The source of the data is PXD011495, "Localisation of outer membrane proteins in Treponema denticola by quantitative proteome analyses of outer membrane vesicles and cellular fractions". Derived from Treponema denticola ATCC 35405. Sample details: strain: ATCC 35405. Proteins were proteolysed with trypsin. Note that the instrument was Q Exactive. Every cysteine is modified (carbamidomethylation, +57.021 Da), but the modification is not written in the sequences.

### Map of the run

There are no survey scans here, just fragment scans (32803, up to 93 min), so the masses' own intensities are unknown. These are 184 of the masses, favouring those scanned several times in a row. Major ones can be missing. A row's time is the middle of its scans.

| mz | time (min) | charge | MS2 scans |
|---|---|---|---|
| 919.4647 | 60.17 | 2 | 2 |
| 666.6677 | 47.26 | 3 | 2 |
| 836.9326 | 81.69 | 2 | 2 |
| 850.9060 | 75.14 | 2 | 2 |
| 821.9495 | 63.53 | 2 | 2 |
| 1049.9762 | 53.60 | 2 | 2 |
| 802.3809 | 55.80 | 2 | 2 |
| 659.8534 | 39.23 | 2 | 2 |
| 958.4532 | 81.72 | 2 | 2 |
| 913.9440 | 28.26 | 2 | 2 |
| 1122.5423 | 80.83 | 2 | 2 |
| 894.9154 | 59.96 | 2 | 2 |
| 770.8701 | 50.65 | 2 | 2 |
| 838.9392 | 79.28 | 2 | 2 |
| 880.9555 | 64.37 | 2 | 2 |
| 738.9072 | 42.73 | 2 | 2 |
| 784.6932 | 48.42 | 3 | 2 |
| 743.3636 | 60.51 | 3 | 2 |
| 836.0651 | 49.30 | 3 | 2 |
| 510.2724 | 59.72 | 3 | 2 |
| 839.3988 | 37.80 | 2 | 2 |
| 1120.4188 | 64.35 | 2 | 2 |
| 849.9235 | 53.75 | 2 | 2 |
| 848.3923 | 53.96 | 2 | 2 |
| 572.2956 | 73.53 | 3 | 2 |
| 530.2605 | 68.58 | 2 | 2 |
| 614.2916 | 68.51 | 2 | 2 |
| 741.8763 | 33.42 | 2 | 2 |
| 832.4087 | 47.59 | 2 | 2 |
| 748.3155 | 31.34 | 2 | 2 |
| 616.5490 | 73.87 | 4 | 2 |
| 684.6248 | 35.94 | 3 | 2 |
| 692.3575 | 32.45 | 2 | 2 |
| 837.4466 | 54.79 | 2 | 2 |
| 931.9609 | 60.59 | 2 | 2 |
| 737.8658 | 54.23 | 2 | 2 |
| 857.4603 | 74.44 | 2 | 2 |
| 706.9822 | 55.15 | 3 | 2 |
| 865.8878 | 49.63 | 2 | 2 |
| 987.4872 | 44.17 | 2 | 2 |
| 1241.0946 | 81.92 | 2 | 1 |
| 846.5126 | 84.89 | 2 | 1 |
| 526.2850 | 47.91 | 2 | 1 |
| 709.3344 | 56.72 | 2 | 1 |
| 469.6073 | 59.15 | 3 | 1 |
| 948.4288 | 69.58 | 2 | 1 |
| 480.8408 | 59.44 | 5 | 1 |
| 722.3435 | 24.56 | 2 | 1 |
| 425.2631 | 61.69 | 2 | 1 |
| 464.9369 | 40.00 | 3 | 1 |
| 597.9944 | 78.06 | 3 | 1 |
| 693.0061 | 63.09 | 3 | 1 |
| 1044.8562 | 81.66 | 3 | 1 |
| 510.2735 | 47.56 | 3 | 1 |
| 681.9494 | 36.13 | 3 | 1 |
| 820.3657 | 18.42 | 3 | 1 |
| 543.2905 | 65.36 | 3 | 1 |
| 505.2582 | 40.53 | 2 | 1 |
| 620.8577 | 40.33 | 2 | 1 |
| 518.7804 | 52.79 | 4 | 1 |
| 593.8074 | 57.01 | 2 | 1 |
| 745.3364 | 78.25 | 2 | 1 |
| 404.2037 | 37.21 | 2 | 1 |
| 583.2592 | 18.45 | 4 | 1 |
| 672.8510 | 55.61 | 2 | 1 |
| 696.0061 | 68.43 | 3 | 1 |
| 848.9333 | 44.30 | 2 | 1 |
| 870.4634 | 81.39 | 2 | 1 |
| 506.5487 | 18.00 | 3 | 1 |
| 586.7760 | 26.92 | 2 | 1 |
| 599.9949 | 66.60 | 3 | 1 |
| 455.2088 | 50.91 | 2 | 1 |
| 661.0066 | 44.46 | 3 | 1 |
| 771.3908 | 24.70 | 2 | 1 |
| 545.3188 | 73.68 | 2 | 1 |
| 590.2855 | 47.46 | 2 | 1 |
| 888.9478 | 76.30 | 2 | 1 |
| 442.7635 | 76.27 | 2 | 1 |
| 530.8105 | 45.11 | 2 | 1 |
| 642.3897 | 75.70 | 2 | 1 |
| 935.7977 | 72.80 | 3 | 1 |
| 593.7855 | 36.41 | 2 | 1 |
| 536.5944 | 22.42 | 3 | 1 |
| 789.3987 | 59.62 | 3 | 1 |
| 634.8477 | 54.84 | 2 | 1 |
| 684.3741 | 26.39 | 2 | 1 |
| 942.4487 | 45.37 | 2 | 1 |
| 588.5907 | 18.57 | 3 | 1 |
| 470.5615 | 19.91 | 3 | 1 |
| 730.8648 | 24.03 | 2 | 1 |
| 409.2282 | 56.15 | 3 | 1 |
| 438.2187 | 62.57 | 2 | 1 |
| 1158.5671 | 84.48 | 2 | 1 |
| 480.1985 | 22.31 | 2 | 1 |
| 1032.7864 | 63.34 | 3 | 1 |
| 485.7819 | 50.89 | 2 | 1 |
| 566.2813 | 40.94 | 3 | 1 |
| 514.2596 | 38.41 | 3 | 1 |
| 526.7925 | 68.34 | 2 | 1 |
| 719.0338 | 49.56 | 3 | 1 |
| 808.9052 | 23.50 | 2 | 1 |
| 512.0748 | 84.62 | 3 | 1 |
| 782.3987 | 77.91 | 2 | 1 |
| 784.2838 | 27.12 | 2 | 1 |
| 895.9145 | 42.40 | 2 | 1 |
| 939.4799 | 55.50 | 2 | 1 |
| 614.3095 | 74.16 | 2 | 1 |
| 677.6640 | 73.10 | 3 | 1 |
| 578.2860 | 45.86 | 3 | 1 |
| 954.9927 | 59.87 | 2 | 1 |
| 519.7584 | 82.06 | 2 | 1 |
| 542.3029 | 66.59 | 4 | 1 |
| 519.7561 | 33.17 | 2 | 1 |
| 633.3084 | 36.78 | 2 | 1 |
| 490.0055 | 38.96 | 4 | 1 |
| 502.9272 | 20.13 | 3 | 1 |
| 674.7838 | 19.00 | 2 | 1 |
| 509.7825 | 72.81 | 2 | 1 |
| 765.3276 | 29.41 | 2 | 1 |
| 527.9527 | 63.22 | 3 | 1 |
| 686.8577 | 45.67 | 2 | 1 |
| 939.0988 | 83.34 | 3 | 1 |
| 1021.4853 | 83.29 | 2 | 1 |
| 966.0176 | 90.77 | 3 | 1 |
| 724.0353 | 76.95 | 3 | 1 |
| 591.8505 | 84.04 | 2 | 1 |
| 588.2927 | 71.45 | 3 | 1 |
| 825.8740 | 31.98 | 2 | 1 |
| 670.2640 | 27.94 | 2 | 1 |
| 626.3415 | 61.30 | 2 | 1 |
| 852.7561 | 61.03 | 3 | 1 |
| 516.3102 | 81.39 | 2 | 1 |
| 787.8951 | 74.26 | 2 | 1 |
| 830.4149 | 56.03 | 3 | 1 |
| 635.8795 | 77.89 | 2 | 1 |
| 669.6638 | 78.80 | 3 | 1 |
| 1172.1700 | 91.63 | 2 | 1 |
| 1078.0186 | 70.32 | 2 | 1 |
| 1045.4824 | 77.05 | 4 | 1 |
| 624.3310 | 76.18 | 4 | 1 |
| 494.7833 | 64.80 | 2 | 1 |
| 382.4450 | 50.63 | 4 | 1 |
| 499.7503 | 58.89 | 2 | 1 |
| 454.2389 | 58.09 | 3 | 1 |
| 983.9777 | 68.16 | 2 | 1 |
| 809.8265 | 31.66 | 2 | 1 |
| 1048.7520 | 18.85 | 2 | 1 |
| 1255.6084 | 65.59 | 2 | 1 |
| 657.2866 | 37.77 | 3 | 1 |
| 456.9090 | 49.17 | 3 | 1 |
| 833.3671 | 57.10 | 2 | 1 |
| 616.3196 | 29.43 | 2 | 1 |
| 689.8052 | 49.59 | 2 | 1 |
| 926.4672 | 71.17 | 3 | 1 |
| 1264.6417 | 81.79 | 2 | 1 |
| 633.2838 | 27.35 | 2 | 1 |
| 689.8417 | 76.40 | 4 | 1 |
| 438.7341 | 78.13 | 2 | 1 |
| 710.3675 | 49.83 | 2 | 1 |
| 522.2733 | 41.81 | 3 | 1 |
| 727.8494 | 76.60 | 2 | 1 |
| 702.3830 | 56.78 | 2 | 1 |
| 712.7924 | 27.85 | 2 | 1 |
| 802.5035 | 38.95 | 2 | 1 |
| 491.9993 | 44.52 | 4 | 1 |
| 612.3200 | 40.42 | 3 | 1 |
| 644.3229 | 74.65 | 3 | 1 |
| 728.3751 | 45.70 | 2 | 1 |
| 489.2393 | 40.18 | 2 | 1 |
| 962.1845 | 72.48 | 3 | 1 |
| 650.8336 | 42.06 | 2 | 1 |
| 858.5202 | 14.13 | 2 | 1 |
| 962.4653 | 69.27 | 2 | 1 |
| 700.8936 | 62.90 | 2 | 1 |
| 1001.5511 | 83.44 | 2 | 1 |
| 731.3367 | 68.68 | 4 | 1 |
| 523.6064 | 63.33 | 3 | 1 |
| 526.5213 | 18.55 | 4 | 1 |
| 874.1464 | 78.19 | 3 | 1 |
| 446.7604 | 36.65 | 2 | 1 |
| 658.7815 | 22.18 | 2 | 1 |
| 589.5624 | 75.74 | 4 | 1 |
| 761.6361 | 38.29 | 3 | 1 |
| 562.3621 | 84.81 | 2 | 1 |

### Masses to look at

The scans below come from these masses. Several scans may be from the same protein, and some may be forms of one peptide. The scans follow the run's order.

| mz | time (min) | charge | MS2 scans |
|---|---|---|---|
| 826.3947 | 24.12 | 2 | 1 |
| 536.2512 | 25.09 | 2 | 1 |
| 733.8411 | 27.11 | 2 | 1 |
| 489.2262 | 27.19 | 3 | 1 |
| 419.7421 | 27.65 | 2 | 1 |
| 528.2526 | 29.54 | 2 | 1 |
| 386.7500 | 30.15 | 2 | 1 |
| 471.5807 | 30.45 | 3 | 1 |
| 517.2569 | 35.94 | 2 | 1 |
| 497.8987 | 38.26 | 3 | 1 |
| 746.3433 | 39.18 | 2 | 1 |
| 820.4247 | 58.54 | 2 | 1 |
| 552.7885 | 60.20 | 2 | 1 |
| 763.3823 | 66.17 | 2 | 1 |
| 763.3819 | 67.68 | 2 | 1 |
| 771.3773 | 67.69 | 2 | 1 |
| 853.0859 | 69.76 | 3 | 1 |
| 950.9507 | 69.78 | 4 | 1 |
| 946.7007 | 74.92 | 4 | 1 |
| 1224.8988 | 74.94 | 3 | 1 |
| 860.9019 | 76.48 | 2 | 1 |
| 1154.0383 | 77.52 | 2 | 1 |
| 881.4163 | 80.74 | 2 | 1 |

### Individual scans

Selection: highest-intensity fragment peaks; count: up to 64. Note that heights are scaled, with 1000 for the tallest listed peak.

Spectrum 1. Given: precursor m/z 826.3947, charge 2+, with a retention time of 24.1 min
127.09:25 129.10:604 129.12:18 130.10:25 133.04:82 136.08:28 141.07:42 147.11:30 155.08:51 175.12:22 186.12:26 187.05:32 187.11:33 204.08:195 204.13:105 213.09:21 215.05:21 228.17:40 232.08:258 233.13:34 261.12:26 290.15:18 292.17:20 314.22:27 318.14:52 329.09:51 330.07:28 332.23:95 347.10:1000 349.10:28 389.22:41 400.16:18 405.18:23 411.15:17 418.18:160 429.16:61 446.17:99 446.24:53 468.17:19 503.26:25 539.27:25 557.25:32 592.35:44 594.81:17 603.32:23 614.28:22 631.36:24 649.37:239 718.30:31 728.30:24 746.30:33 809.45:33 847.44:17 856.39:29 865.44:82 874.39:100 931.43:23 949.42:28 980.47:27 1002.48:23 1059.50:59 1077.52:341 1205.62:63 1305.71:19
Best candidate: CADVKPDTDGPYKGK at M+1
Match confidence: 0.99
What each peak is: {"147.11": "y1+", "204.13": "y2+", "332.23": "y3+", "592.35": "y5+", "649.37": "y6+", "865.44": "y8+", "980.47": "y9+", "1077.52": "y10+", "539.27": "y10++", "1205.62": "y11+", "603.32": "y11++", "232.08": "b2+", "347.10": "b3+", "446.17": "b4+", "129.10": "y1-H2O+", "186.12": "y2-H2O+", "187.11": "y2-NH3+", "314.22": "y3-H2O+", "847.44": "y8-H2O+", "329.09": "b3-H2O+", "133.04": "a1+", "204.08": "a2+", "418.18": "a4+", "127.09": "internal GP-CO", "155.08": "internal GP", "213.09": "internal PD", "228.17": "internal VK", "233.13": "internal PY-CO", "261.12": "internal PY", "292.17": "internal YK", "318.14": "internal GPY", "389.22": "internal PYK", "429.16": "internal PDTD", "446.24": "internal GPYK", "136.08": "immonium Y", "130.10": "y1-H2O+ isotope"}

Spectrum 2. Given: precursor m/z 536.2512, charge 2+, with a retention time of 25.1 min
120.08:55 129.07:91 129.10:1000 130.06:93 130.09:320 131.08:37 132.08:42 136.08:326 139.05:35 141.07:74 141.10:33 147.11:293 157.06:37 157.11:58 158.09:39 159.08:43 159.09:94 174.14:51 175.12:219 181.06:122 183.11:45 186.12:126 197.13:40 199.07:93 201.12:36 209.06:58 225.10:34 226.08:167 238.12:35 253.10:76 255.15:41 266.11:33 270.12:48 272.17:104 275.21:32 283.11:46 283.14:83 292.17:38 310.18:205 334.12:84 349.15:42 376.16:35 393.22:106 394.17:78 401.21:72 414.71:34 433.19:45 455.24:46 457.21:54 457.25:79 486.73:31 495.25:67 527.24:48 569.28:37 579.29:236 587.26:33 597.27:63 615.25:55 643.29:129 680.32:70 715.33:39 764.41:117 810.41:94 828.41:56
Best candidate: ENGKWM[Oxidation]YK
Match confidence: 0.99
What each peak is: {"147.11": "y1+", "310.18": "y2+", "457.21": "y3+", "643.29": "y4+", "828.41": "y6+", "414.71": "y6++", "129.10": "y1-H2O+", "130.09": "y1-NH3+", "292.17": "y2-H2O+", "579.29": "y4-CH4SO+", "764.41": "y6-CH4SO+", "226.08": "b2-H2O+", "597.27": "b5-H2O+", "527.24": "parent-H2O++", "136.08": "immonium Y", "159.09": "immonium W"}

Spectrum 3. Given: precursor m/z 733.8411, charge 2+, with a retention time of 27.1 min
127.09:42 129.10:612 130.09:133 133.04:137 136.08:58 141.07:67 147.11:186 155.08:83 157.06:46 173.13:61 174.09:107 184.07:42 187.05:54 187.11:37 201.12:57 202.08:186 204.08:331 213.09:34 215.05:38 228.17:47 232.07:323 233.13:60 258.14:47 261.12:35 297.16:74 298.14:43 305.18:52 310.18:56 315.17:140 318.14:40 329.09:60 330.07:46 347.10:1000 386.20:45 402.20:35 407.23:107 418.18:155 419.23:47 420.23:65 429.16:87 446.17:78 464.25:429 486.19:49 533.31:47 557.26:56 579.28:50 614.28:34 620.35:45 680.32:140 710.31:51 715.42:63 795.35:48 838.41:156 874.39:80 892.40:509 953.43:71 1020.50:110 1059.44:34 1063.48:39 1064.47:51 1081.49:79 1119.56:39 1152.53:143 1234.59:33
Best candidate: CADVKPDTDGPYK at M+1
Match confidence: 0.90
What each peak is: {"147.11": "y1+", "310.18": "y2+", "407.23": "y3+", "464.25": "y4+", "579.28": "y5+", "680.32": "y6+", "795.35": "y7+", "892.40": "y8+", "1020.50": "y9+", "1119.56": "y10+", "1234.59": "y11+", "232.07": "b2+", "347.10": "b3+", "446.17": "b4+", "1059.44": "b10+", "129.10": "y1-H2O+", "130.09": "y1-NH3+", "874.39": "y8-H2O+", "329.09": "b3-H2O+", "133.04": "a1+", "204.08": "a2+", "418.18": "a4+", "127.09": "internal GP-CO", "155.08": "internal GP", "213.09": "internal PD", "228.17": "internal VK", "233.13": "internal PY-CO", "261.12": "internal PY", "318.14": "internal GPY", "429.16": "internal PDTD", "486.19": "internal PDTDG", "136.08": "immonium Y"}

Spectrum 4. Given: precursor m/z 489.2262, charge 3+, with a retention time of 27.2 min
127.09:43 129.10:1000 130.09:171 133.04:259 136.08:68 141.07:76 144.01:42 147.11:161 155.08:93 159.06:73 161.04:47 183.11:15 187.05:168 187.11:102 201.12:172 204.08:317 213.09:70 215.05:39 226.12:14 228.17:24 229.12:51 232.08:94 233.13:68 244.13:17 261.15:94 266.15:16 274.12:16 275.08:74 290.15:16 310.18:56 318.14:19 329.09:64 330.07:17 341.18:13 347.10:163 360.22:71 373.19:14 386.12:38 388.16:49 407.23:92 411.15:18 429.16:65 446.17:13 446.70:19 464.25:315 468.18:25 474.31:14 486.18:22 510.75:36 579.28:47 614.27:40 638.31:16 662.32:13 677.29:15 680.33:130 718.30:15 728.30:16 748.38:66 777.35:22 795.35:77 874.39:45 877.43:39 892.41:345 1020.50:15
Best candidate: CADVKPDTDGPYK
Match confidence: 0.99
What each peak is: {"147.11": "y1+", "310.18": "y2+", "407.23": "y3+", "464.25": "y4+", "579.28": "y5+", "680.33": "y6+", "795.35": "y7+", "892.41": "y8+", "446.70": "y8++", "1020.50": "y9+", "510.75": "y9++", "232.08": "b2+", "347.10": "b3+", "446.17": "b4+", "129.10": "y1-H2O+", "130.09": "y1-NH3+", "662.32": "y6-H2O+", "777.35": "y7-H2O+", "874.39": "y8-H2O+", "329.09": "b3-H2O+", "133.04": "a1+", "204.08": "a2+", "127.09": "internal GP-CO", "155.08": "internal GP", "213.09": "internal PD", "228.17": "internal VK", "318.14": "internal GPY", "341.18": "internal KPD", "429.16": "internal PDTD", "486.18": "internal PDTDG", "136.08": "immonium Y"}

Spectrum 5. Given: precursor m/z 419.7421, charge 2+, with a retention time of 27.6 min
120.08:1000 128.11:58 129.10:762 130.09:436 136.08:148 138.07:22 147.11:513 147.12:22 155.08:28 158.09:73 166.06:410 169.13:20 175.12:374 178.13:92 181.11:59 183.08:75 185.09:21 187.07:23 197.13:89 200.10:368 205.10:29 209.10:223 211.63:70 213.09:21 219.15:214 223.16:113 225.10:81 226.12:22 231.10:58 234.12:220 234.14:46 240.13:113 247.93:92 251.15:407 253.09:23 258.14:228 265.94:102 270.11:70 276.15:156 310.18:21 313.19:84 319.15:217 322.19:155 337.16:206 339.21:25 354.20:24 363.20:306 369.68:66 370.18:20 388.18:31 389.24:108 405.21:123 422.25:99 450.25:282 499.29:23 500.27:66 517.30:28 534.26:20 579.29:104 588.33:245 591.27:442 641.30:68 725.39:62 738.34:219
Best candidate: IHAQIEK
Match confidence: 0.99
What each peak is: {"147.11": "y1+", "276.15": "y2+", "389.24": "y3+", "517.30": "y4+", "588.33": "y5+", "725.39": "y6+", "363.20": "y6++", "251.15": "b2+", "322.19": "b3+", "450.25": "b4+", "129.10": "y1-H2O+", "130.09": "y1-NH3+", "258.14": "y2-H2O+", "499.29": "y4-H2O+", "500.27": "y4-NH3+", "354.20": "y6-H2O++", "223.16": "a2+", "422.25": "a4+", "313.19": "internal AQI", "337.16": "internal HAQ"}

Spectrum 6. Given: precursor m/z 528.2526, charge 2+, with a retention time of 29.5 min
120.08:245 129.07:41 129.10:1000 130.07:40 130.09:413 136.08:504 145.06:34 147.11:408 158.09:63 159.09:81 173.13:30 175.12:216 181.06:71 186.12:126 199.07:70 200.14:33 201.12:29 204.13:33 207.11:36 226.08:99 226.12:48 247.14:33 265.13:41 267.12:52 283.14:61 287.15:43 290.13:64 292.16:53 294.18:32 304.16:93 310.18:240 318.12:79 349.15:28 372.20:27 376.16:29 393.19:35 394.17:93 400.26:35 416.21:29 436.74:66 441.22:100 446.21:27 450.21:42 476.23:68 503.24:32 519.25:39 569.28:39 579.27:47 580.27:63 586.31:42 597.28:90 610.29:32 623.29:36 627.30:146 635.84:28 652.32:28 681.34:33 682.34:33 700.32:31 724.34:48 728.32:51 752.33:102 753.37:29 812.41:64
Against scan 2, the neutral mass is about 16.00 Da lighter. Shared peaks include scan 2's y1+ and y2+. Shifted by that mass: scan 2's y3+ to 441.22, y4+ to 627.30, y6+ to 812.41.
Best candidate: ENGKWMYK
Match confidence: 0.99
What each peak is: {"147.11": "y1+", "310.18": "y2+", "441.22": "y3+", "627.30": "y4+", "812.41": "y6+", "129.10": "y1-H2O+", "130.09": "y1-NH3+", "292.16": "y2-H2O+", "226.08": "b2-H2O+", "597.28": "b5-H2O+", "728.32": "b6-H2O+", "519.25": "parent-H2O++", "372.20": "internal GKW", "503.24": "internal GKWM", "136.08": "immonium Y", "159.09": "immonium W"}

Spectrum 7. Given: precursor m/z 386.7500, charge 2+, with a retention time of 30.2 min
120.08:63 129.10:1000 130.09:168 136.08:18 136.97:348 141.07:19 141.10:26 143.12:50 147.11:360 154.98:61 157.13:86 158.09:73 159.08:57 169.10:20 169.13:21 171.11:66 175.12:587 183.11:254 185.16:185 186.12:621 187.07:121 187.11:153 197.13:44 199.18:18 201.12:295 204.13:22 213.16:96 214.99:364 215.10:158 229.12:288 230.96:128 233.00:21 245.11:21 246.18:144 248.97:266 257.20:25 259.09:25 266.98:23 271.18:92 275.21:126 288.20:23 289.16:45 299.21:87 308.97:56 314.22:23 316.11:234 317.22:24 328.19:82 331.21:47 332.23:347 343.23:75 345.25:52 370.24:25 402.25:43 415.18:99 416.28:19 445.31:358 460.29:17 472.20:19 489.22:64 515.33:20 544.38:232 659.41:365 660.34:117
Best candidate: LDVLGKK
Match confidence: 0.99
What each peak is: {"147.11": "y1+", "275.21": "y2+", "332.23": "y3+", "445.31": "y4+", "544.38": "y5+", "659.41": "y6+", "229.12": "b2+", "328.19": "b3+", "129.10": "y1-H2O+", "130.09": "y1-NH3+", "257.20": "y2-H2O+", "314.22": "y3-H2O+", "201.12": "a2+", "299.21": "internal LGK"}

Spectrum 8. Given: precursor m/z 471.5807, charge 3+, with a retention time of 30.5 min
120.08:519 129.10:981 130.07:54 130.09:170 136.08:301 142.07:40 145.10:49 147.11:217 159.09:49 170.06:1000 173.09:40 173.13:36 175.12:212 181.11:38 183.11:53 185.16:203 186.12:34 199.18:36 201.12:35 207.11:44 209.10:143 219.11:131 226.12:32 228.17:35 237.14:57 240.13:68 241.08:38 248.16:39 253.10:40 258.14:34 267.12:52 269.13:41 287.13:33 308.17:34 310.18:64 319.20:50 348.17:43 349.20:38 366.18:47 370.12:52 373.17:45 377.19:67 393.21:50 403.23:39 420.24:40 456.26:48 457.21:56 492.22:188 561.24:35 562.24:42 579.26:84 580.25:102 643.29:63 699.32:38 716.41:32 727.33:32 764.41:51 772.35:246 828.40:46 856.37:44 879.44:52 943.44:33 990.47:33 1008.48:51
Relative to scan 2, the neutral mass is about 341.23 Da heavier. The peaks in common include scan 2's y1+, y2+, y3+, y4+ and y6+.
Best candidate: LVKEN[Deamidated]GKWM[Oxidation]YK
Match confidence: 0.75
What each peak is: {"147.11": "y1+", "310.18": "y2+", "457.21": "y3+", "643.29": "y4+", "828.40": "y6+", "943.44": "y7+", "129.10": "y1-H2O+", "130.09": "y1-NH3+", "393.21": "y3-CH4SO+", "764.41": "y6-CH4SO+", "879.44": "y7-CH4SO+", "1008.48": "y8-CH4SO+", "185.16": "a2+", "136.08": "immonium Y", "159.09": "immonium W"}

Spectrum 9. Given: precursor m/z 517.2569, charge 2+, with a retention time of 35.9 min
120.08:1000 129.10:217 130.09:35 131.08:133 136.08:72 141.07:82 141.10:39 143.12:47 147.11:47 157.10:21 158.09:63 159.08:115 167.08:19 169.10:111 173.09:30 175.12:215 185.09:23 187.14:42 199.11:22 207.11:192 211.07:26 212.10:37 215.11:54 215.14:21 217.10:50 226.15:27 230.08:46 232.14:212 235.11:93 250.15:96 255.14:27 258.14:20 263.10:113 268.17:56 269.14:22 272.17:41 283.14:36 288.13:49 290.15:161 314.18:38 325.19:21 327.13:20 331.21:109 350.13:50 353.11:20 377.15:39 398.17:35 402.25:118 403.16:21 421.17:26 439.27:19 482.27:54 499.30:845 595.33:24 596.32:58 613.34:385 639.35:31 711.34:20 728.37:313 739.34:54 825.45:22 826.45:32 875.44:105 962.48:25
Best candidate: ASFDNPAVGR
Match confidence: 0.99
What each peak is: {"175.12": "y1+", "232.14": "y2+", "331.21": "y3+", "402.25": "y4+", "499.30": "y5+", "250.15": "y5++", "613.34": "y6+", "728.37": "y7+", "875.44": "y8+", "962.48": "y9+", "159.08": "b2+", "421.17": "b4+", "158.09": "y1-NH3+", "215.11": "y2-NH3+", "314.18": "y3-NH3+", "482.27": "y5-NH3+", "596.32": "y6-NH3+", "711.34": "y7-NH3+", "141.07": "b2-H2O+", "288.13": "b3-H2O+", "403.16": "b4-H2O+", "131.08": "a2+", "129.10": "internal VG-CO", "141.10": "internal PA-CO", "157.10": "internal VG", "169.10": "internal PA", "207.11": "internal SF-CO", "212.10": "internal NP", "217.10": "internal SF-H2O", "230.08": "internal DN", "235.11": "internal SF", "263.10": "internal FD", "268.17": "internal PAV", "283.14": "internal NPA", "325.19": "internal PAVG", "327.13": "internal DNP", "350.13": "internal SFD", "377.15": "internal FDN", "398.17": "internal DNPA", "120.08": "immonium F"}

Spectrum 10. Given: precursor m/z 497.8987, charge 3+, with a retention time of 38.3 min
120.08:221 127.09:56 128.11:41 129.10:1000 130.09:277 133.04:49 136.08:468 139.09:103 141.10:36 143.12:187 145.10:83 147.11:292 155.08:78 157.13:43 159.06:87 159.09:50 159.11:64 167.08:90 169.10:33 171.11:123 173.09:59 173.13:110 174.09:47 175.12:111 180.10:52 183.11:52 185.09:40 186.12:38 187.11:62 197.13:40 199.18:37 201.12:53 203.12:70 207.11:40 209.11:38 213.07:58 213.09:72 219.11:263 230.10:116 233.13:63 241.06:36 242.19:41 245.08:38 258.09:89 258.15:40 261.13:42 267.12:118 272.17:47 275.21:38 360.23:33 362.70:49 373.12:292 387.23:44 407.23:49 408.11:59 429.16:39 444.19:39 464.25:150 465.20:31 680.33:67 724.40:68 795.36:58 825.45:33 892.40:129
Against scan 4, the neutral mass is about 26.02 Da heavier. The peaks in common include that scan's y1+, y3+, y4+, y6+ and y8+. Shifted by that mass: scan 4's b2+ to 258.09, b3+ to 373.12.
Best candidate: [Delta:H(2)C(2)]-CADVKPDTDGPYK
Match confidence: 0.85
What each peak is: {"147.11": "y1+", "407.23": "y3+", "464.25": "y4+", "680.33": "y6+", "892.40": "y8+", "258.09": "b2+", "373.12": "b3+", "129.10": "y1-H2O+", "130.09": "y1-NH3+", "159.06": "a1+", "230.10": "a2+", "429.16": "internal PDTD", "133.04": "immonium C(cam)", "136.08": "immonium Y"}

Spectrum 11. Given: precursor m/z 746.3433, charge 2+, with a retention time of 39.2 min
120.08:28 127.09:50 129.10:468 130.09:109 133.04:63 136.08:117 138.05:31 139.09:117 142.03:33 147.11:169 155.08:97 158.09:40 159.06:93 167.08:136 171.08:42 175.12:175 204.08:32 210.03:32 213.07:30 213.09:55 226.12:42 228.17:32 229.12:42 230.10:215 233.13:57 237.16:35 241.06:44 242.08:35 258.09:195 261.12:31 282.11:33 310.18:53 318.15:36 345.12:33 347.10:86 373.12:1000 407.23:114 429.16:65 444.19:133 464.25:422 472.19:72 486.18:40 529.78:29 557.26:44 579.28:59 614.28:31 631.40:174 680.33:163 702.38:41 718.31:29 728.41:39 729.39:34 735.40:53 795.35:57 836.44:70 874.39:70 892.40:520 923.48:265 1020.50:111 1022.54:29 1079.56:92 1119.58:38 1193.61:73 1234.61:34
The same neutral mass as scan 10, in a different charge state. Shared peaks include that scan's b2+, b3+, y1+, y3+, y4+, y6+ and y8+.
Best candidate: [Delta:H(2)C(2)]-CADVKPDTDGPYK
Match confidence: 0.90
What each peak is: {"147.11": "y1+", "310.18": "y2+", "407.23": "y3+", "464.25": "y4+", "579.28": "y5+", "680.33": "y6+", "795.35": "y7+", "892.40": "y8+", "1020.50": "y9+", "258.09": "b2+", "373.12": "b3+", "472.19": "b4+", "129.10": "y1-H2O+", "130.09": "y1-NH3+", "874.39": "y8-H2O+", "159.06": "a1+", "230.10": "a2+", "345.12": "a3+", "444.19": "a4+", "127.09": "internal GP-CO", "155.08": "internal GP", "213.09": "internal PD", "228.17": "internal VK", "233.13": "internal PY-CO", "261.12": "internal PY", "318.15": "internal GPY", "429.16": "internal PDTD", "486.18": "internal PDTDG", "133.04": "immonium C(cam)", "136.08": "immonium Y"}

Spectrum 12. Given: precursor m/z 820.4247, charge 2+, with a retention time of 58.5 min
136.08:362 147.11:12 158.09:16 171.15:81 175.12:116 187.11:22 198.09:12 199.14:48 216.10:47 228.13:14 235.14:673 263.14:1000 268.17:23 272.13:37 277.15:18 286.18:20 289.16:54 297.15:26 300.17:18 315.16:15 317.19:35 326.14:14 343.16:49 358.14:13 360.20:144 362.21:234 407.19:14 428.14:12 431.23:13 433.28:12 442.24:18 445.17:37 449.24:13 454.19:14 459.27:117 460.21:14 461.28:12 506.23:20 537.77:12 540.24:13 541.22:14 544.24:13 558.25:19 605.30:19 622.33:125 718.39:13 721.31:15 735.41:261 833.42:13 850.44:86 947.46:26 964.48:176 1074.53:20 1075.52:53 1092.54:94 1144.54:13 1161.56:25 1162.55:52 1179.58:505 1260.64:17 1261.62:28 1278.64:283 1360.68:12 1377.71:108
Best candidate: VYVVSQNDLYVANR
Match confidence: 0.99
What each peak is: {"175.12": "y1+", "289.16": "y2+", "360.20": "y3+", "459.27": "y4+", "622.33": "y5+", "735.41": "y6+", "850.44": "y7+", "964.48": "y8+", "1092.54": "y9+", "1179.58": "y10+", "1278.64": "y11+", "1377.71": "y12+", "263.14": "b2+", "362.21": "b3+", "461.28": "b4+", "158.09": "y1-NH3+", "272.13": "y2-NH3+", "442.24": "y4-NH3+", "605.30": "y5-NH3+", "718.39": "y6-NH3+", "833.42": "y7-NH3+", "947.46": "y8-NH3+", "1074.53": "y9-H2O+", "1075.52": "y9-NH3+", "537.77": "y9-H2O++", "1161.56": "y10-H2O+", "1162.55": "y10-NH3+", "1260.64": "y11-H2O+", "1261.62": "y11-NH3+", "1360.68": "y12-NH3+", "235.14": "a2+", "433.28": "a4+", "171.15": "internal VV-CO", "187.11": "internal VS", "198.09": "internal SQ-H2O", "199.14": "internal VV", "216.10": "internal SQ", "268.17": "internal VVS-H2O", "277.15": "internal LY", "286.18": "internal VVS", "297.15": "internal VSQ-H2O", "315.16": "internal VSQ", "358.14": "internal QND", "445.17": "internal SQND", "449.24": "internal YVVS", "506.23": "internal NDLY", "136.08": "immonium Y"}

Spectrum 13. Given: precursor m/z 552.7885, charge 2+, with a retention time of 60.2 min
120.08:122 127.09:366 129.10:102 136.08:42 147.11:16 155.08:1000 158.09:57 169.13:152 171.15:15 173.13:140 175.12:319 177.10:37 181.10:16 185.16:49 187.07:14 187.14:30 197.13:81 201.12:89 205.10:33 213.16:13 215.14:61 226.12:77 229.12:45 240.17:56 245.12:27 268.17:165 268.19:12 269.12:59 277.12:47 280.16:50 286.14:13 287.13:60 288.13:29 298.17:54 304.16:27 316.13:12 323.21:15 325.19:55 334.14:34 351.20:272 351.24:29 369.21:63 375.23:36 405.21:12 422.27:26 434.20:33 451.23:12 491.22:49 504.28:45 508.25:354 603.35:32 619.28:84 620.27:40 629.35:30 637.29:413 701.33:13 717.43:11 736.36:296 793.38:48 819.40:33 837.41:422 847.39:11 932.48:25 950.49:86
Best candidate: [Delta:H(2)C(2)]-AGLTVEGFER
Match confidence: 0.90
What each peak is: {"175.12": "y1+", "304.16": "y2+", "451.23": "y3+", "508.25": "y4+", "637.29": "y5+", "736.36": "y6+", "837.41": "y7+", "950.49": "y8+", "155.08": "b2+", "268.17": "b3+", "369.21": "b4+", "158.09": "y1-NH3+", "287.13": "y2-NH3+", "434.20": "y3-NH3+", "491.22": "y4-NH3+", "619.28": "y5-H2O+", "620.27": "y5-NH3+", "819.40": "y7-H2O+", "932.48": "y8-H2O+", "351.20": "b4-H2O+", "127.09": "a2+", "240.17": "a3+", "173.13": "internal TV-CO", "177.10": "internal GF-CO", "187.07": "internal EG", "187.14": "internal LT-CO", "197.13": "internal LT-H2O", "201.12": "internal TV", "205.10": "internal GF", "215.14": "internal LT", "229.12": "internal VE", "277.12": "internal FE", "286.14": "internal VEG", "316.13": "internal EGF-H2O", "334.14": "internal EGF", "120.08": "immonium F"}

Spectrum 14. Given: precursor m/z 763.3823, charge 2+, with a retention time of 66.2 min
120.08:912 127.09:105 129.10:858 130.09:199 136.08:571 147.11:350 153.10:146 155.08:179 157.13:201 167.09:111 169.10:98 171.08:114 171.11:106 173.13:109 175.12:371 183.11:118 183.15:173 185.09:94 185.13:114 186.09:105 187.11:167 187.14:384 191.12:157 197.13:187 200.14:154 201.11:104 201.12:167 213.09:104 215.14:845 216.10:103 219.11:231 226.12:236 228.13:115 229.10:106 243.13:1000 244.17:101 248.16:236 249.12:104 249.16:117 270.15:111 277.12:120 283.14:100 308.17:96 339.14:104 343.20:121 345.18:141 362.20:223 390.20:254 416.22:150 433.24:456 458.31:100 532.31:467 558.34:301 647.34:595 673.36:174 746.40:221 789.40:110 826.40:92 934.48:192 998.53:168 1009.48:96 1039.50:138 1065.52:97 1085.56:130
Best candidate: LEFAMSTVDVANTK
Match confidence: 0.99
What each peak is: {"147.11": "y1+", "248.16": "y2+", "362.20": "y3+", "433.24": "y4+", "532.31": "y5+", "647.34": "y6+", "746.40": "y7+", "934.48": "y9+", "1065.52": "y10+", "243.13": "b2+", "390.20": "b3+", "129.10": "y1-H2O+", "130.09": "y1-NH3+", "345.18": "y3-NH3+", "416.22": "y4-NH3+", "215.14": "a2+", "171.11": "internal VA", "173.13": "internal TV-CO", "183.11": "internal TV-H2O", "186.09": "internal AN", "191.12": "internal FA-CO", "201.12": "internal TV", "216.10": "internal NT", "219.11": "internal FA", "249.12": "internal EF-CO", "277.12": "internal EF", "120.08": "immonium F"}

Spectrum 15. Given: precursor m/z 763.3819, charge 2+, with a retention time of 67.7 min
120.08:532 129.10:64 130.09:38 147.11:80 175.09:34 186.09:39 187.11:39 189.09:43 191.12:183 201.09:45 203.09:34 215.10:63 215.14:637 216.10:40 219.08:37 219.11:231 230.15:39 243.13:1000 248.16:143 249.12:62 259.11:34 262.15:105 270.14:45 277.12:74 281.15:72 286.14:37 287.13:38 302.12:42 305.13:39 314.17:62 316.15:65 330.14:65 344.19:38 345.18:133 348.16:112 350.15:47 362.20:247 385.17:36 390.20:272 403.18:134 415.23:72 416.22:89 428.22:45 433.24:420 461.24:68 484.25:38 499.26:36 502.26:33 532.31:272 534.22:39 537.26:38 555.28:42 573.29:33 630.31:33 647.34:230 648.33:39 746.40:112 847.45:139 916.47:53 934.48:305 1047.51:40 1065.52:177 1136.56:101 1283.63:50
Same precursor as scan 14, but 2 min later. Shared peaks include that scan's y2+, y3+, y4+, y5+, y6+, y7+, y9+ and y10+.
Best candidate: LEFAMSTVDVANTK
Match confidence: 0.99
What each peak is: {"147.11": "y1+", "248.16": "y2+", "362.20": "y3+", "433.24": "y4+", "532.31": "y5+", "647.34": "y6+", "746.40": "y7+", "847.45": "y8+", "934.48": "y9+", "1065.52": "y10+", "1136.56": "y11+", "1283.63": "y12+", "243.13": "b2+", "390.20": "b3+", "461.24": "b4+", "129.10": "y1-H2O+", "130.09": "y1-NH3+", "230.15": "y2-H2O+", "344.19": "y3-H2O+", "345.18": "y3-NH3+", "415.23": "y4-H2O+", "416.22": "y4-NH3+", "630.31": "y6-NH3+", "916.47": "y9-H2O+", "1047.51": "y10-H2O+", "215.14": "a2+", "175.09": "internal AM-CO", "186.09": "internal AN", "187.11": "internal VD-CO", "189.09": "internal ST", "191.12": "internal FA-CO", "203.09": "internal AM", "215.10": "internal VD", "216.10": "internal NT", "219.08": "internal MS", "219.11": "internal FA", "249.12": "internal EF-CO", "259.11": "internal EF-H2O", "277.12": "internal EF", "286.14": "internal DVA", "287.13": "internal ANT", "314.17": "internal VDV", "316.15": "internal TVD", "330.14": "internal EFA-H2O", "348.16": "internal EFA", "350.15": "internal FAM", "403.18": "internal STVD", "120.08": "immonium F"}

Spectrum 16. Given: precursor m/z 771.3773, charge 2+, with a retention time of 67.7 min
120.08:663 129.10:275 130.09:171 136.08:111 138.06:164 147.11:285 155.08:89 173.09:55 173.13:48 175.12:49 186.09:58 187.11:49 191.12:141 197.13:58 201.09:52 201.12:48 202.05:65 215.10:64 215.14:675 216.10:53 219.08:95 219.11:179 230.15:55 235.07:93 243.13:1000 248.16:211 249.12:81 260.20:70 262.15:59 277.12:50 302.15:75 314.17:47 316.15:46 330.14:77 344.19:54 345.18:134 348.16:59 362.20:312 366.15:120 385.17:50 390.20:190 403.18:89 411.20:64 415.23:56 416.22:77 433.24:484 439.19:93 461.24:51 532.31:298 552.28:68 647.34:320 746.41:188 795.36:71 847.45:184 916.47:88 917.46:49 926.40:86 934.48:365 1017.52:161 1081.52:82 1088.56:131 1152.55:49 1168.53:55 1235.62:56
Relative to scan 14, the neutral mass is about 15.99 Da heavier. The peaks in common include scan 14's y1+, y2+, y3+, y4+, y5+, y6+, y7+ and y9+. Moved by the same mass: that scan's y10+ to 1081.52.
Best candidate: LEFAM[Oxidation]STVDVANTK
Match confidence: 0.99
What each peak is: {"147.11": "y1+", "248.16": "y2+", "362.20": "y3+", "433.24": "y4+", "532.31": "y5+", "647.34": "y6+", "746.41": "y7+", "847.45": "y8+", "934.48": "y9+", "1081.52": "y10+", "1152.55": "y11+", "243.13": "b2+", "390.20": "b3+", "461.24": "b4+", "129.10": "y1-H2O+", "130.09": "y1-NH3+", "230.15": "y2-H2O+", "344.19": "y3-H2O+", "345.18": "y3-NH3+", "415.23": "y4-H2O+", "416.22": "y4-NH3+", "916.47": "y9-H2O+", "917.46": "y9-NH3+", "1017.52": "y10-CH4SO+", "1088.56": "y11-CH4SO+", "1235.62": "y12-CH4SO+", "215.14": "a2+", "173.13": "internal TV-CO", "186.09": "internal AN", "187.11": "internal VD-CO", "191.12": "internal FA-CO", "201.12": "internal TV", "215.10": "internal VD", "216.10": "internal NT", "219.08": "internal AM[Oxidation]", "219.11": "internal FA", "235.07": "internal M[Oxidation]S", "249.12": "internal EF-CO", "277.12": "internal EF", "314.17": "internal VDV", "316.15": "internal TVD", "330.14": "internal EFA-H2O", "348.16": "internal EFA", "366.15": "internal FAM[Oxidation]", "403.18": "internal STVD", "120.08": "immonium F"}

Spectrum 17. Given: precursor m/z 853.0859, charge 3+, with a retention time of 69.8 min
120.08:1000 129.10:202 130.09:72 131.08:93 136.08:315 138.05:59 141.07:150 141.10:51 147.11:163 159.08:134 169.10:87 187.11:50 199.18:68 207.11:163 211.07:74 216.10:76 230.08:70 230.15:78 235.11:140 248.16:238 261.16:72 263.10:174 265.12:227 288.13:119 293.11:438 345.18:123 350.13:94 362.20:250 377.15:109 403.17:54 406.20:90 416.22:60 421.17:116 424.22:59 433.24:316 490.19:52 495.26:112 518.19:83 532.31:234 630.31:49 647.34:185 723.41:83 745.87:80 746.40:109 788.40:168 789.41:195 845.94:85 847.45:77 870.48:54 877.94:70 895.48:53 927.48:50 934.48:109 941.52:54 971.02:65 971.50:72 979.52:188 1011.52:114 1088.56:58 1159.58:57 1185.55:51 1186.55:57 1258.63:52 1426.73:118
Best candidate: ASFDNPAVGRLEFAM[Oxidation]STVDVANTK at M+1
Match confidence: 0.98
What each peak is: {"147.11": "y1+", "248.16": "y2+", "362.20": "y3+", "433.24": "y4+", "532.31": "y5+", "647.34": "y6+", "746.40": "y7+", "847.45": "y8+", "934.48": "y9+", "877.94": "y16++", "927.48": "y17++", "1011.52": "y19++", "159.08": "b2+", "421.17": "b4+", "129.10": "y1-H2O+", "130.09": "y1-NH3+", "230.15": "y2-H2O+", "345.18": "y3-NH3+", "416.22": "y4-NH3+", "630.31": "y6-NH3+", "1088.56": "y11-CH4SO+", "845.94": "y16-CH4SO++", "979.52": "y19-CH4SO++", "141.07": "b2-H2O+", "288.13": "b3-H2O+", "518.19": "b5-NH3+", "131.08": "a2+", "141.10": "internal PA-CO", "169.10": "internal PA", "207.11": "internal SF-CO", "216.10": "internal NT", "230.08": "internal DN", "235.11": "internal SF", "263.10": "internal FD", "350.13": "internal SFD", "377.15": "internal FDN", "120.08": "immonium F"}

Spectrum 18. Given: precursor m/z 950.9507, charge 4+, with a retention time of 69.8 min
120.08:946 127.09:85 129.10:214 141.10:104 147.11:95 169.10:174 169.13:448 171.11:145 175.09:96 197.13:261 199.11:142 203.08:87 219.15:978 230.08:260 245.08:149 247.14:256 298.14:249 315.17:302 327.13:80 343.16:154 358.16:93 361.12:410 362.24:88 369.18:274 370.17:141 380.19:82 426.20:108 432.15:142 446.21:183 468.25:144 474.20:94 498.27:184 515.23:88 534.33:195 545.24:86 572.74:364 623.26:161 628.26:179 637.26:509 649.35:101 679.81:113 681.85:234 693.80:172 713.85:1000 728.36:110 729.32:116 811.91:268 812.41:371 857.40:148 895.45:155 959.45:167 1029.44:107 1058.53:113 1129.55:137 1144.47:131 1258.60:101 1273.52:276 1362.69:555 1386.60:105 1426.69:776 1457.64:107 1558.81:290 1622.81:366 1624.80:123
Best candidate: FVPTGNKTEEGDDELAMGGDIPVPAEAVM[Oxidation]YDTASKK at M+2
Match confidence: 0.90
What each peak is: {"147.11": "y1+", "362.24": "y3+", "534.33": "y5+", "649.35": "y6+", "812.41": "y7+", "959.45": "y8+", "1058.53": "y9+", "1129.55": "y10+", "1258.60": "y11+", "1426.69": "y13+", "713.85": "y13++", "1622.81": "y15+", "811.91": "y15++", "247.14": "b2+", "129.10": "y1-H2O+", "895.45": "y8-CH4SO+", "1362.69": "y13-CH4SO+", "681.85": "y13-CH4SO++", "1558.81": "y15-CH4SO+", "219.15": "a2+", "141.10": "internal PA-CO", "169.10": "internal PA", "169.13": "internal VP-CO", "171.11": "internal AV", "175.09": "internal AM-CO", "197.13": "internal VP", "199.11": "internal PT", "203.08": "internal AM", "230.08": "internal GGD", "245.08": "internal DE", "298.14": "internal PAE", "343.16": "internal GGDI", "358.16": "internal DEL", "361.12": "internal MGGD", "369.18": "internal PAEA", "370.17": "internal PTGN", "468.25": "internal PAEAV", "498.27": "internal PTGNK", "120.08": "immonium F"}

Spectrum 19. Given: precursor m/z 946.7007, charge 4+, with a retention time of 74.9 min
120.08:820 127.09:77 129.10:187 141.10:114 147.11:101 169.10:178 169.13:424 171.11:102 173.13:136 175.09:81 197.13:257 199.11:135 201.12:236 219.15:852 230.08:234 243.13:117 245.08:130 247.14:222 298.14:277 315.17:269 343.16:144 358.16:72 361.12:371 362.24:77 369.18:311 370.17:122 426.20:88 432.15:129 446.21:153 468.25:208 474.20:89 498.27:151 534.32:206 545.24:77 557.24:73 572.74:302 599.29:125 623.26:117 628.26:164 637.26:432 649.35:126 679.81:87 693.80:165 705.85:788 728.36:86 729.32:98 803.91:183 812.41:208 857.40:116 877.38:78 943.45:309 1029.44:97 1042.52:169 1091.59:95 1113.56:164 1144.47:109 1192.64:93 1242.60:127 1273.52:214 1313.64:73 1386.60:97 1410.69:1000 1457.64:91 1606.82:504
Best candidate: FVPTGNKTEEGDDELAMGGDIPVPAEAVMYDTASKK at M+1
Match confidence: 0.85
What each peak is: {"147.11": "y1+", "362.24": "y3+", "534.32": "y5+", "649.35": "y6+", "812.41": "y7+", "943.45": "y8+", "1042.52": "y9+", "1113.56": "y10+", "1242.60": "y11+", "1313.64": "y12+", "1410.69": "y13+", "705.85": "y13++", "1606.82": "y15+", "803.91": "y15++", "247.14": "b2+", "129.10": "y1-H2O+", "599.29": "b6-NH3+", "219.15": "a2+", "141.10": "internal PA-CO", "169.10": "internal PA", "169.13": "internal VP-CO", "171.11": "internal AV", "197.13": "internal VP", "199.11": "internal PT", "230.08": "internal GGD", "243.13": "internal EL", "245.08": "internal DE", "298.14": "internal PAE", "343.16": "internal GGDI", "358.16": "internal DEL", "361.12": "internal MGGD", "369.18": "internal PAEA", "370.17": "internal PTGN", "468.25": "internal PAEAV", "498.27": "internal PTGNK", "120.08": "immonium F"}

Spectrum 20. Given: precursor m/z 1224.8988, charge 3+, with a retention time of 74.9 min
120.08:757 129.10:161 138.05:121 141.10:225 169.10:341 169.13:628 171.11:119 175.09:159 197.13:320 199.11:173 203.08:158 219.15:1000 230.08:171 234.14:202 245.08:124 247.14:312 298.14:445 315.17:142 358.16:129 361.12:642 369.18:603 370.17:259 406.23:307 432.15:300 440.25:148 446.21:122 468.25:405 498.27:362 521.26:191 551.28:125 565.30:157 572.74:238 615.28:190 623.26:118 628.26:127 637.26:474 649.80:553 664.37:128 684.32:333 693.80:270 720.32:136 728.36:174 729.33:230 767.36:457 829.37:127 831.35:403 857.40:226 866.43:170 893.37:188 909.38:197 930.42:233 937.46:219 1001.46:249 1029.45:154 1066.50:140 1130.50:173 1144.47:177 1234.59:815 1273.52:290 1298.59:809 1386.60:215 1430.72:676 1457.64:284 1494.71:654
Best candidate: FVPTGNKTEEGDDELAMGGDIPVPAEAVM[Oxidation]YDTASK at M+2
Match confidence: 0.85
What each peak is: {"234.14": "y2+", "406.23": "y4+", "521.26": "y5+", "684.32": "y6+", "831.35": "y7+", "930.42": "y8+", "1001.46": "y9+", "1130.50": "y10+", "1298.59": "y12+", "649.80": "y12++", "1494.71": "y14+", "247.14": "b2+", "129.10": "y1-H2O+", "767.36": "y7-CH4SO+", "866.43": "y8-CH4SO+", "937.46": "y9-CH4SO+", "1066.50": "y10-CH4SO+", "1234.59": "y12-CH4SO+", "1430.72": "y14-CH4SO+", "219.15": "a2+", "230.08": "internal GGD", "298.14": "internal PAE", "358.16": "internal DEL", "361.12": "internal MGGD", "369.18": "internal PAEA", "370.17": "internal PTGN", "468.25": "internal PAEAV", "498.27": "internal PTGNK", "565.30": "internal PVPAEA", "615.28": "internal PAEAVM[Oxidation]", "120.08": "immonium F"}

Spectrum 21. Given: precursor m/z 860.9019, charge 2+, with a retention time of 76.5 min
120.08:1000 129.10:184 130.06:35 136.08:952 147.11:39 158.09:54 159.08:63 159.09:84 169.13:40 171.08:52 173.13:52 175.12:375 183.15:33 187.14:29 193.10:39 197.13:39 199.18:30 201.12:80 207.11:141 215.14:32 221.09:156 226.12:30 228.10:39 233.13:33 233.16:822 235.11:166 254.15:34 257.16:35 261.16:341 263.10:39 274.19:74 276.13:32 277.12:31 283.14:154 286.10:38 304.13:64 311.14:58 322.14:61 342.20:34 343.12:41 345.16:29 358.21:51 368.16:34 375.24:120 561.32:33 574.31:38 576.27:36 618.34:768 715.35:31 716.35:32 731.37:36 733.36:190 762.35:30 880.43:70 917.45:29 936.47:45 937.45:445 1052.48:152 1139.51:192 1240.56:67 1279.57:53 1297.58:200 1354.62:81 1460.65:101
Best candidate: LFYGTSDGFN[Deamidated]GWTVR
Match confidence: 0.99
What each peak is: {"175.12": "y1+", "274.19": "y2+", "375.24": "y3+", "618.34": "y5+", "733.36": "y6+", "880.43": "y7+", "937.45": "y8+", "1052.48": "y9+", "1139.51": "y10+", "1240.56": "y11+", "1297.58": "y12+", "1460.65": "y13+", "261.16": "b2+", "158.09": "y1-NH3+", "257.16": "y2-NH3+", "358.21": "y3-NH3+", "715.35": "y6-H2O+", "1279.57": "y12-H2O+", "233.16": "a2+", "159.08": "internal GT", "173.13": "internal TV-CO", "193.10": "internal YG-CO", "201.12": "internal TV", "221.09": "internal YG", "235.11": "internal FN[Deamidated]-CO", "263.10": "internal FN[Deamidated]", "283.14": "internal FY-CO", "304.13": "internal YGT-H2O", "311.14": "internal FY", "322.14": "internal YGT", "345.16": "internal GWT", "368.16": "internal FYG", "120.08": "immonium F", "136.08": "immonium Y", "159.09": "immonium W"}

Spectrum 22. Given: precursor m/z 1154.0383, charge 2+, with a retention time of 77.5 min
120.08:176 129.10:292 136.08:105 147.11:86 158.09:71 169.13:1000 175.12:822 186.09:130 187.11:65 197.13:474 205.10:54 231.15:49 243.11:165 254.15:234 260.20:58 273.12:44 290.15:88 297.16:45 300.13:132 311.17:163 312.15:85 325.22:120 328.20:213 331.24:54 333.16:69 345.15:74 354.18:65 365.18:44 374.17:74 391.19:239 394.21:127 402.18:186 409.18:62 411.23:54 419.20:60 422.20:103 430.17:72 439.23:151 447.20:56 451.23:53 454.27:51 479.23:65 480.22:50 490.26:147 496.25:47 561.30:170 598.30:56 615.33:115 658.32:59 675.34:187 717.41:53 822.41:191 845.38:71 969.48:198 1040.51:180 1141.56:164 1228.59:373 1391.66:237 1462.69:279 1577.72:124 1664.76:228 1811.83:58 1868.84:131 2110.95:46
Best candidate: PVGGQGFSDAYSTAFFNAVTDR
Match confidence: 0.99
What each peak is: {"175.12": "y1+", "290.15": "y2+", "391.19": "y3+", "490.26": "y4+", "561.30": "y5+", "675.34": "y6+", "822.41": "y7+", "969.48": "y8+", "1040.51": "y9+", "1141.56": "y10+", "1228.59": "y11+", "1391.66": "y12+", "1462.69": "y13+", "1577.72": "y14+", "1664.76": "y15+", "1811.83": "y16+", "1868.84": "y17+", "2110.95": "y20+", "197.13": "b2+", "254.15": "b3+", "311.17": "b4+", "439.23": "b5+", "496.25": "b6+", "845.38": "b9+", "158.09": "y1-NH3+", "273.12": "y2-NH3+", "374.17": "y3-NH3+", "658.32": "y6-NH3+", "422.20": "b5-NH3+", "479.23": "b6-NH3+", "169.13": "a2+", "411.23": "a5+", "186.09": "internal GQ", "205.10": "internal GF", "243.11": "internal GGQ", "300.13": "internal GGQG", "333.16": "internal QGF", "409.18": "internal FFN", "480.22": "internal AFFN", "120.08": "immonium F", "136.08": "immonium Y"}

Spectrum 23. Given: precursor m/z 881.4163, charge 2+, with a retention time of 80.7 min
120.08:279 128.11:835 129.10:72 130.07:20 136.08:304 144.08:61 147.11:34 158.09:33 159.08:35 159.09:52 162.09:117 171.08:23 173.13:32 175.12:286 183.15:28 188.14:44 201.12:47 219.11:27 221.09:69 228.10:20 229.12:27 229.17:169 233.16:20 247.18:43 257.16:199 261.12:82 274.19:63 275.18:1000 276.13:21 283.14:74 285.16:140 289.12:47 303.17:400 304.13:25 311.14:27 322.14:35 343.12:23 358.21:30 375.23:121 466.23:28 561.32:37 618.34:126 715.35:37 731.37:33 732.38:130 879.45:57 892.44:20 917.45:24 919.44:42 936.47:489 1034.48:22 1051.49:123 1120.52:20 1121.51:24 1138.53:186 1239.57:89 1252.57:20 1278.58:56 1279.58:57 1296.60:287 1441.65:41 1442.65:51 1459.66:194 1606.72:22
Relative to scan 21, the neutral mass is about 41.03 Da heavier. Shared peaks include scan 21's y1+, y2+, y3+ and y5+.
Best candidate: [Acetyl]-LFYGTSDGFNGWTVR
Match confidence: 0.80
What each peak is: {"175.12": "y1+", "274.19": "y2+", "375.23": "y3+", "618.34": "y5+", "732.38": "y6+", "879.45": "y7+", "936.47": "y8+", "1051.49": "y9+", "1138.53": "y10+", "1239.57": "y11+", "1296.60": "y12+", "1459.66": "y13+", "1606.72": "y14+", "303.17": "b2+", "466.23": "b3+", "158.09": "y1-NH3+", "358.21": "y3-NH3+", "715.35": "y6-NH3+", "919.44": "y8-NH3+", "1034.48": "y9-NH3+", "1120.52": "y10-H2O+", "1121.51": "y10-NH3+", "1278.58": "y12-H2O+", "1441.65": "y13-H2O+", "285.16": "b2-H2O+", "128.11": "a1+", "275.18": "a2+", "159.08": "internal GT", "173.13": "internal TV-CO", "201.12": "internal TV", "221.09": "internal YG", "283.14": "internal FY-CO", "304.13": "internal YGT-H2O", "311.14": "internal FY", "322.14": "internal YGT", "120.08": "immonium F", "136.08": "immonium Y", "159.09": "immonium W", "1279.58": "y12-H2O+ isotope", "1442.65": "y13-H2O+ isotope"}

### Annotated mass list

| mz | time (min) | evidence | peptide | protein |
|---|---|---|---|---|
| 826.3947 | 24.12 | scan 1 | CADVKPDTDGPYKGK at M+1 | Lipoprotein, putative (Q73NT0) |
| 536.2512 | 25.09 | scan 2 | ENGKWM[Oxidation]YK | Lipoprotein, putative (Q73NT0) |
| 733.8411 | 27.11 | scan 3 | CADVKPDTDGPYK at M+1 | Lipoprotein, putative (Q73NT0) |
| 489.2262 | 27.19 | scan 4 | CADVKPDTDGPYK | Lipoprotein, putative (Q73NT0) |
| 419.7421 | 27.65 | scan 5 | IHAQIEK | Lipoprotein, putative (Q73NT0) |
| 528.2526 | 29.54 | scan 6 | ENGKWMYK | Lipoprotein, putative (Q73NT0) |
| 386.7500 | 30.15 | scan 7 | LDVLGKK | Lipoprotein, putative (Q73NT0) |
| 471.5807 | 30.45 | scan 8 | LVKEN[Deamidated]GKWM[Oxidation]YK (uncertain) | Lipoprotein, putative (Q73NT0), if the peptide is right |
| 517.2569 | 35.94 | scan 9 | ASFDNPAVGR | Lipoprotein, putative (Q73NT0) |
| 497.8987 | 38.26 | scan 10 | [Delta:H(2)C(2)]-CADVKPDTDGPYK | Lipoprotein, putative (Q73NT0) |
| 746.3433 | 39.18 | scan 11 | [Delta:H(2)C(2)]-CADVKPDTDGPYK | Lipoprotein, putative (Q73NT0) |
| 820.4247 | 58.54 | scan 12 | VYVVSQNDLYVANR | Lipoprotein, putative (Q73NT0) |
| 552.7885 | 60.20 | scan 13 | [Delta:H(2)C(2)]-AGLTVEGFER | Lipoprotein, putative (Q73NT0) |
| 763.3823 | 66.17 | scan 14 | LEFAMSTVDVANTK | Lipoprotein, putative (Q73NT0) |
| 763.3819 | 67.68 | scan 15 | LEFAMSTVDVANTK | Lipoprotein, putative (Q73NT0) |
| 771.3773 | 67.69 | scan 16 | LEFAM[Oxidation]STVDVANTK | Lipoprotein, putative (Q73NT0) |
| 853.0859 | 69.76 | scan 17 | ASFDNPAVGRLEFAM[Oxidation]STVDVANTK at M+1 | Lipoprotein, putative (Q73NT0) |
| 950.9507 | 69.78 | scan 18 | FVPTGNKTEEGDDELAMGGDIPVPAEAVM[Oxidation]YDTASKK at M+2 | Lipoprotein, putative (Q73NT0) |
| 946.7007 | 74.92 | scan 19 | FVPTGNKTEEGDDELAMGGDIPVPAEAVMYDTASKK at M+1 | Lipoprotein, putative (Q73NT0) |
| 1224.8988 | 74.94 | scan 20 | FVPTGNKTEEGDDELAMGGDIPVPAEAVM[Oxidation]YDTASK at M+2 | Lipoprotein, putative (Q73NT0) |
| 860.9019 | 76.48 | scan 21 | LFYGTSDGFN[Deamidated]GWTVR | Lipoprotein, putative (Q73NT0) |
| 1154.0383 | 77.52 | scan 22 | PVGGQGFSDAYSTAFFNAVTDR | Lipoprotein, putative (Q73NT0) |
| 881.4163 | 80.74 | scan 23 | [Acetyl]-LFYGTSDGFNGWTVR (uncertain) | Lipoprotein, putative (Q73NT0), if the peptide is right |

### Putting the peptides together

- Scans 1, 2, 3, 4, 5, 6, 7, 9, 10, 11, 12, 13, 14, 15, 16, 17, 18, 19, 20, 21 and 22: 14 peptides of Lipoprotein, putative (TDE_1072, Q73NT0). These scans cover residues 210-217, 242-258, 324-330, 360-373, 380-409, 430-475 and 480-515 of its 871 residues. Scans 8 and 23 may belong here too.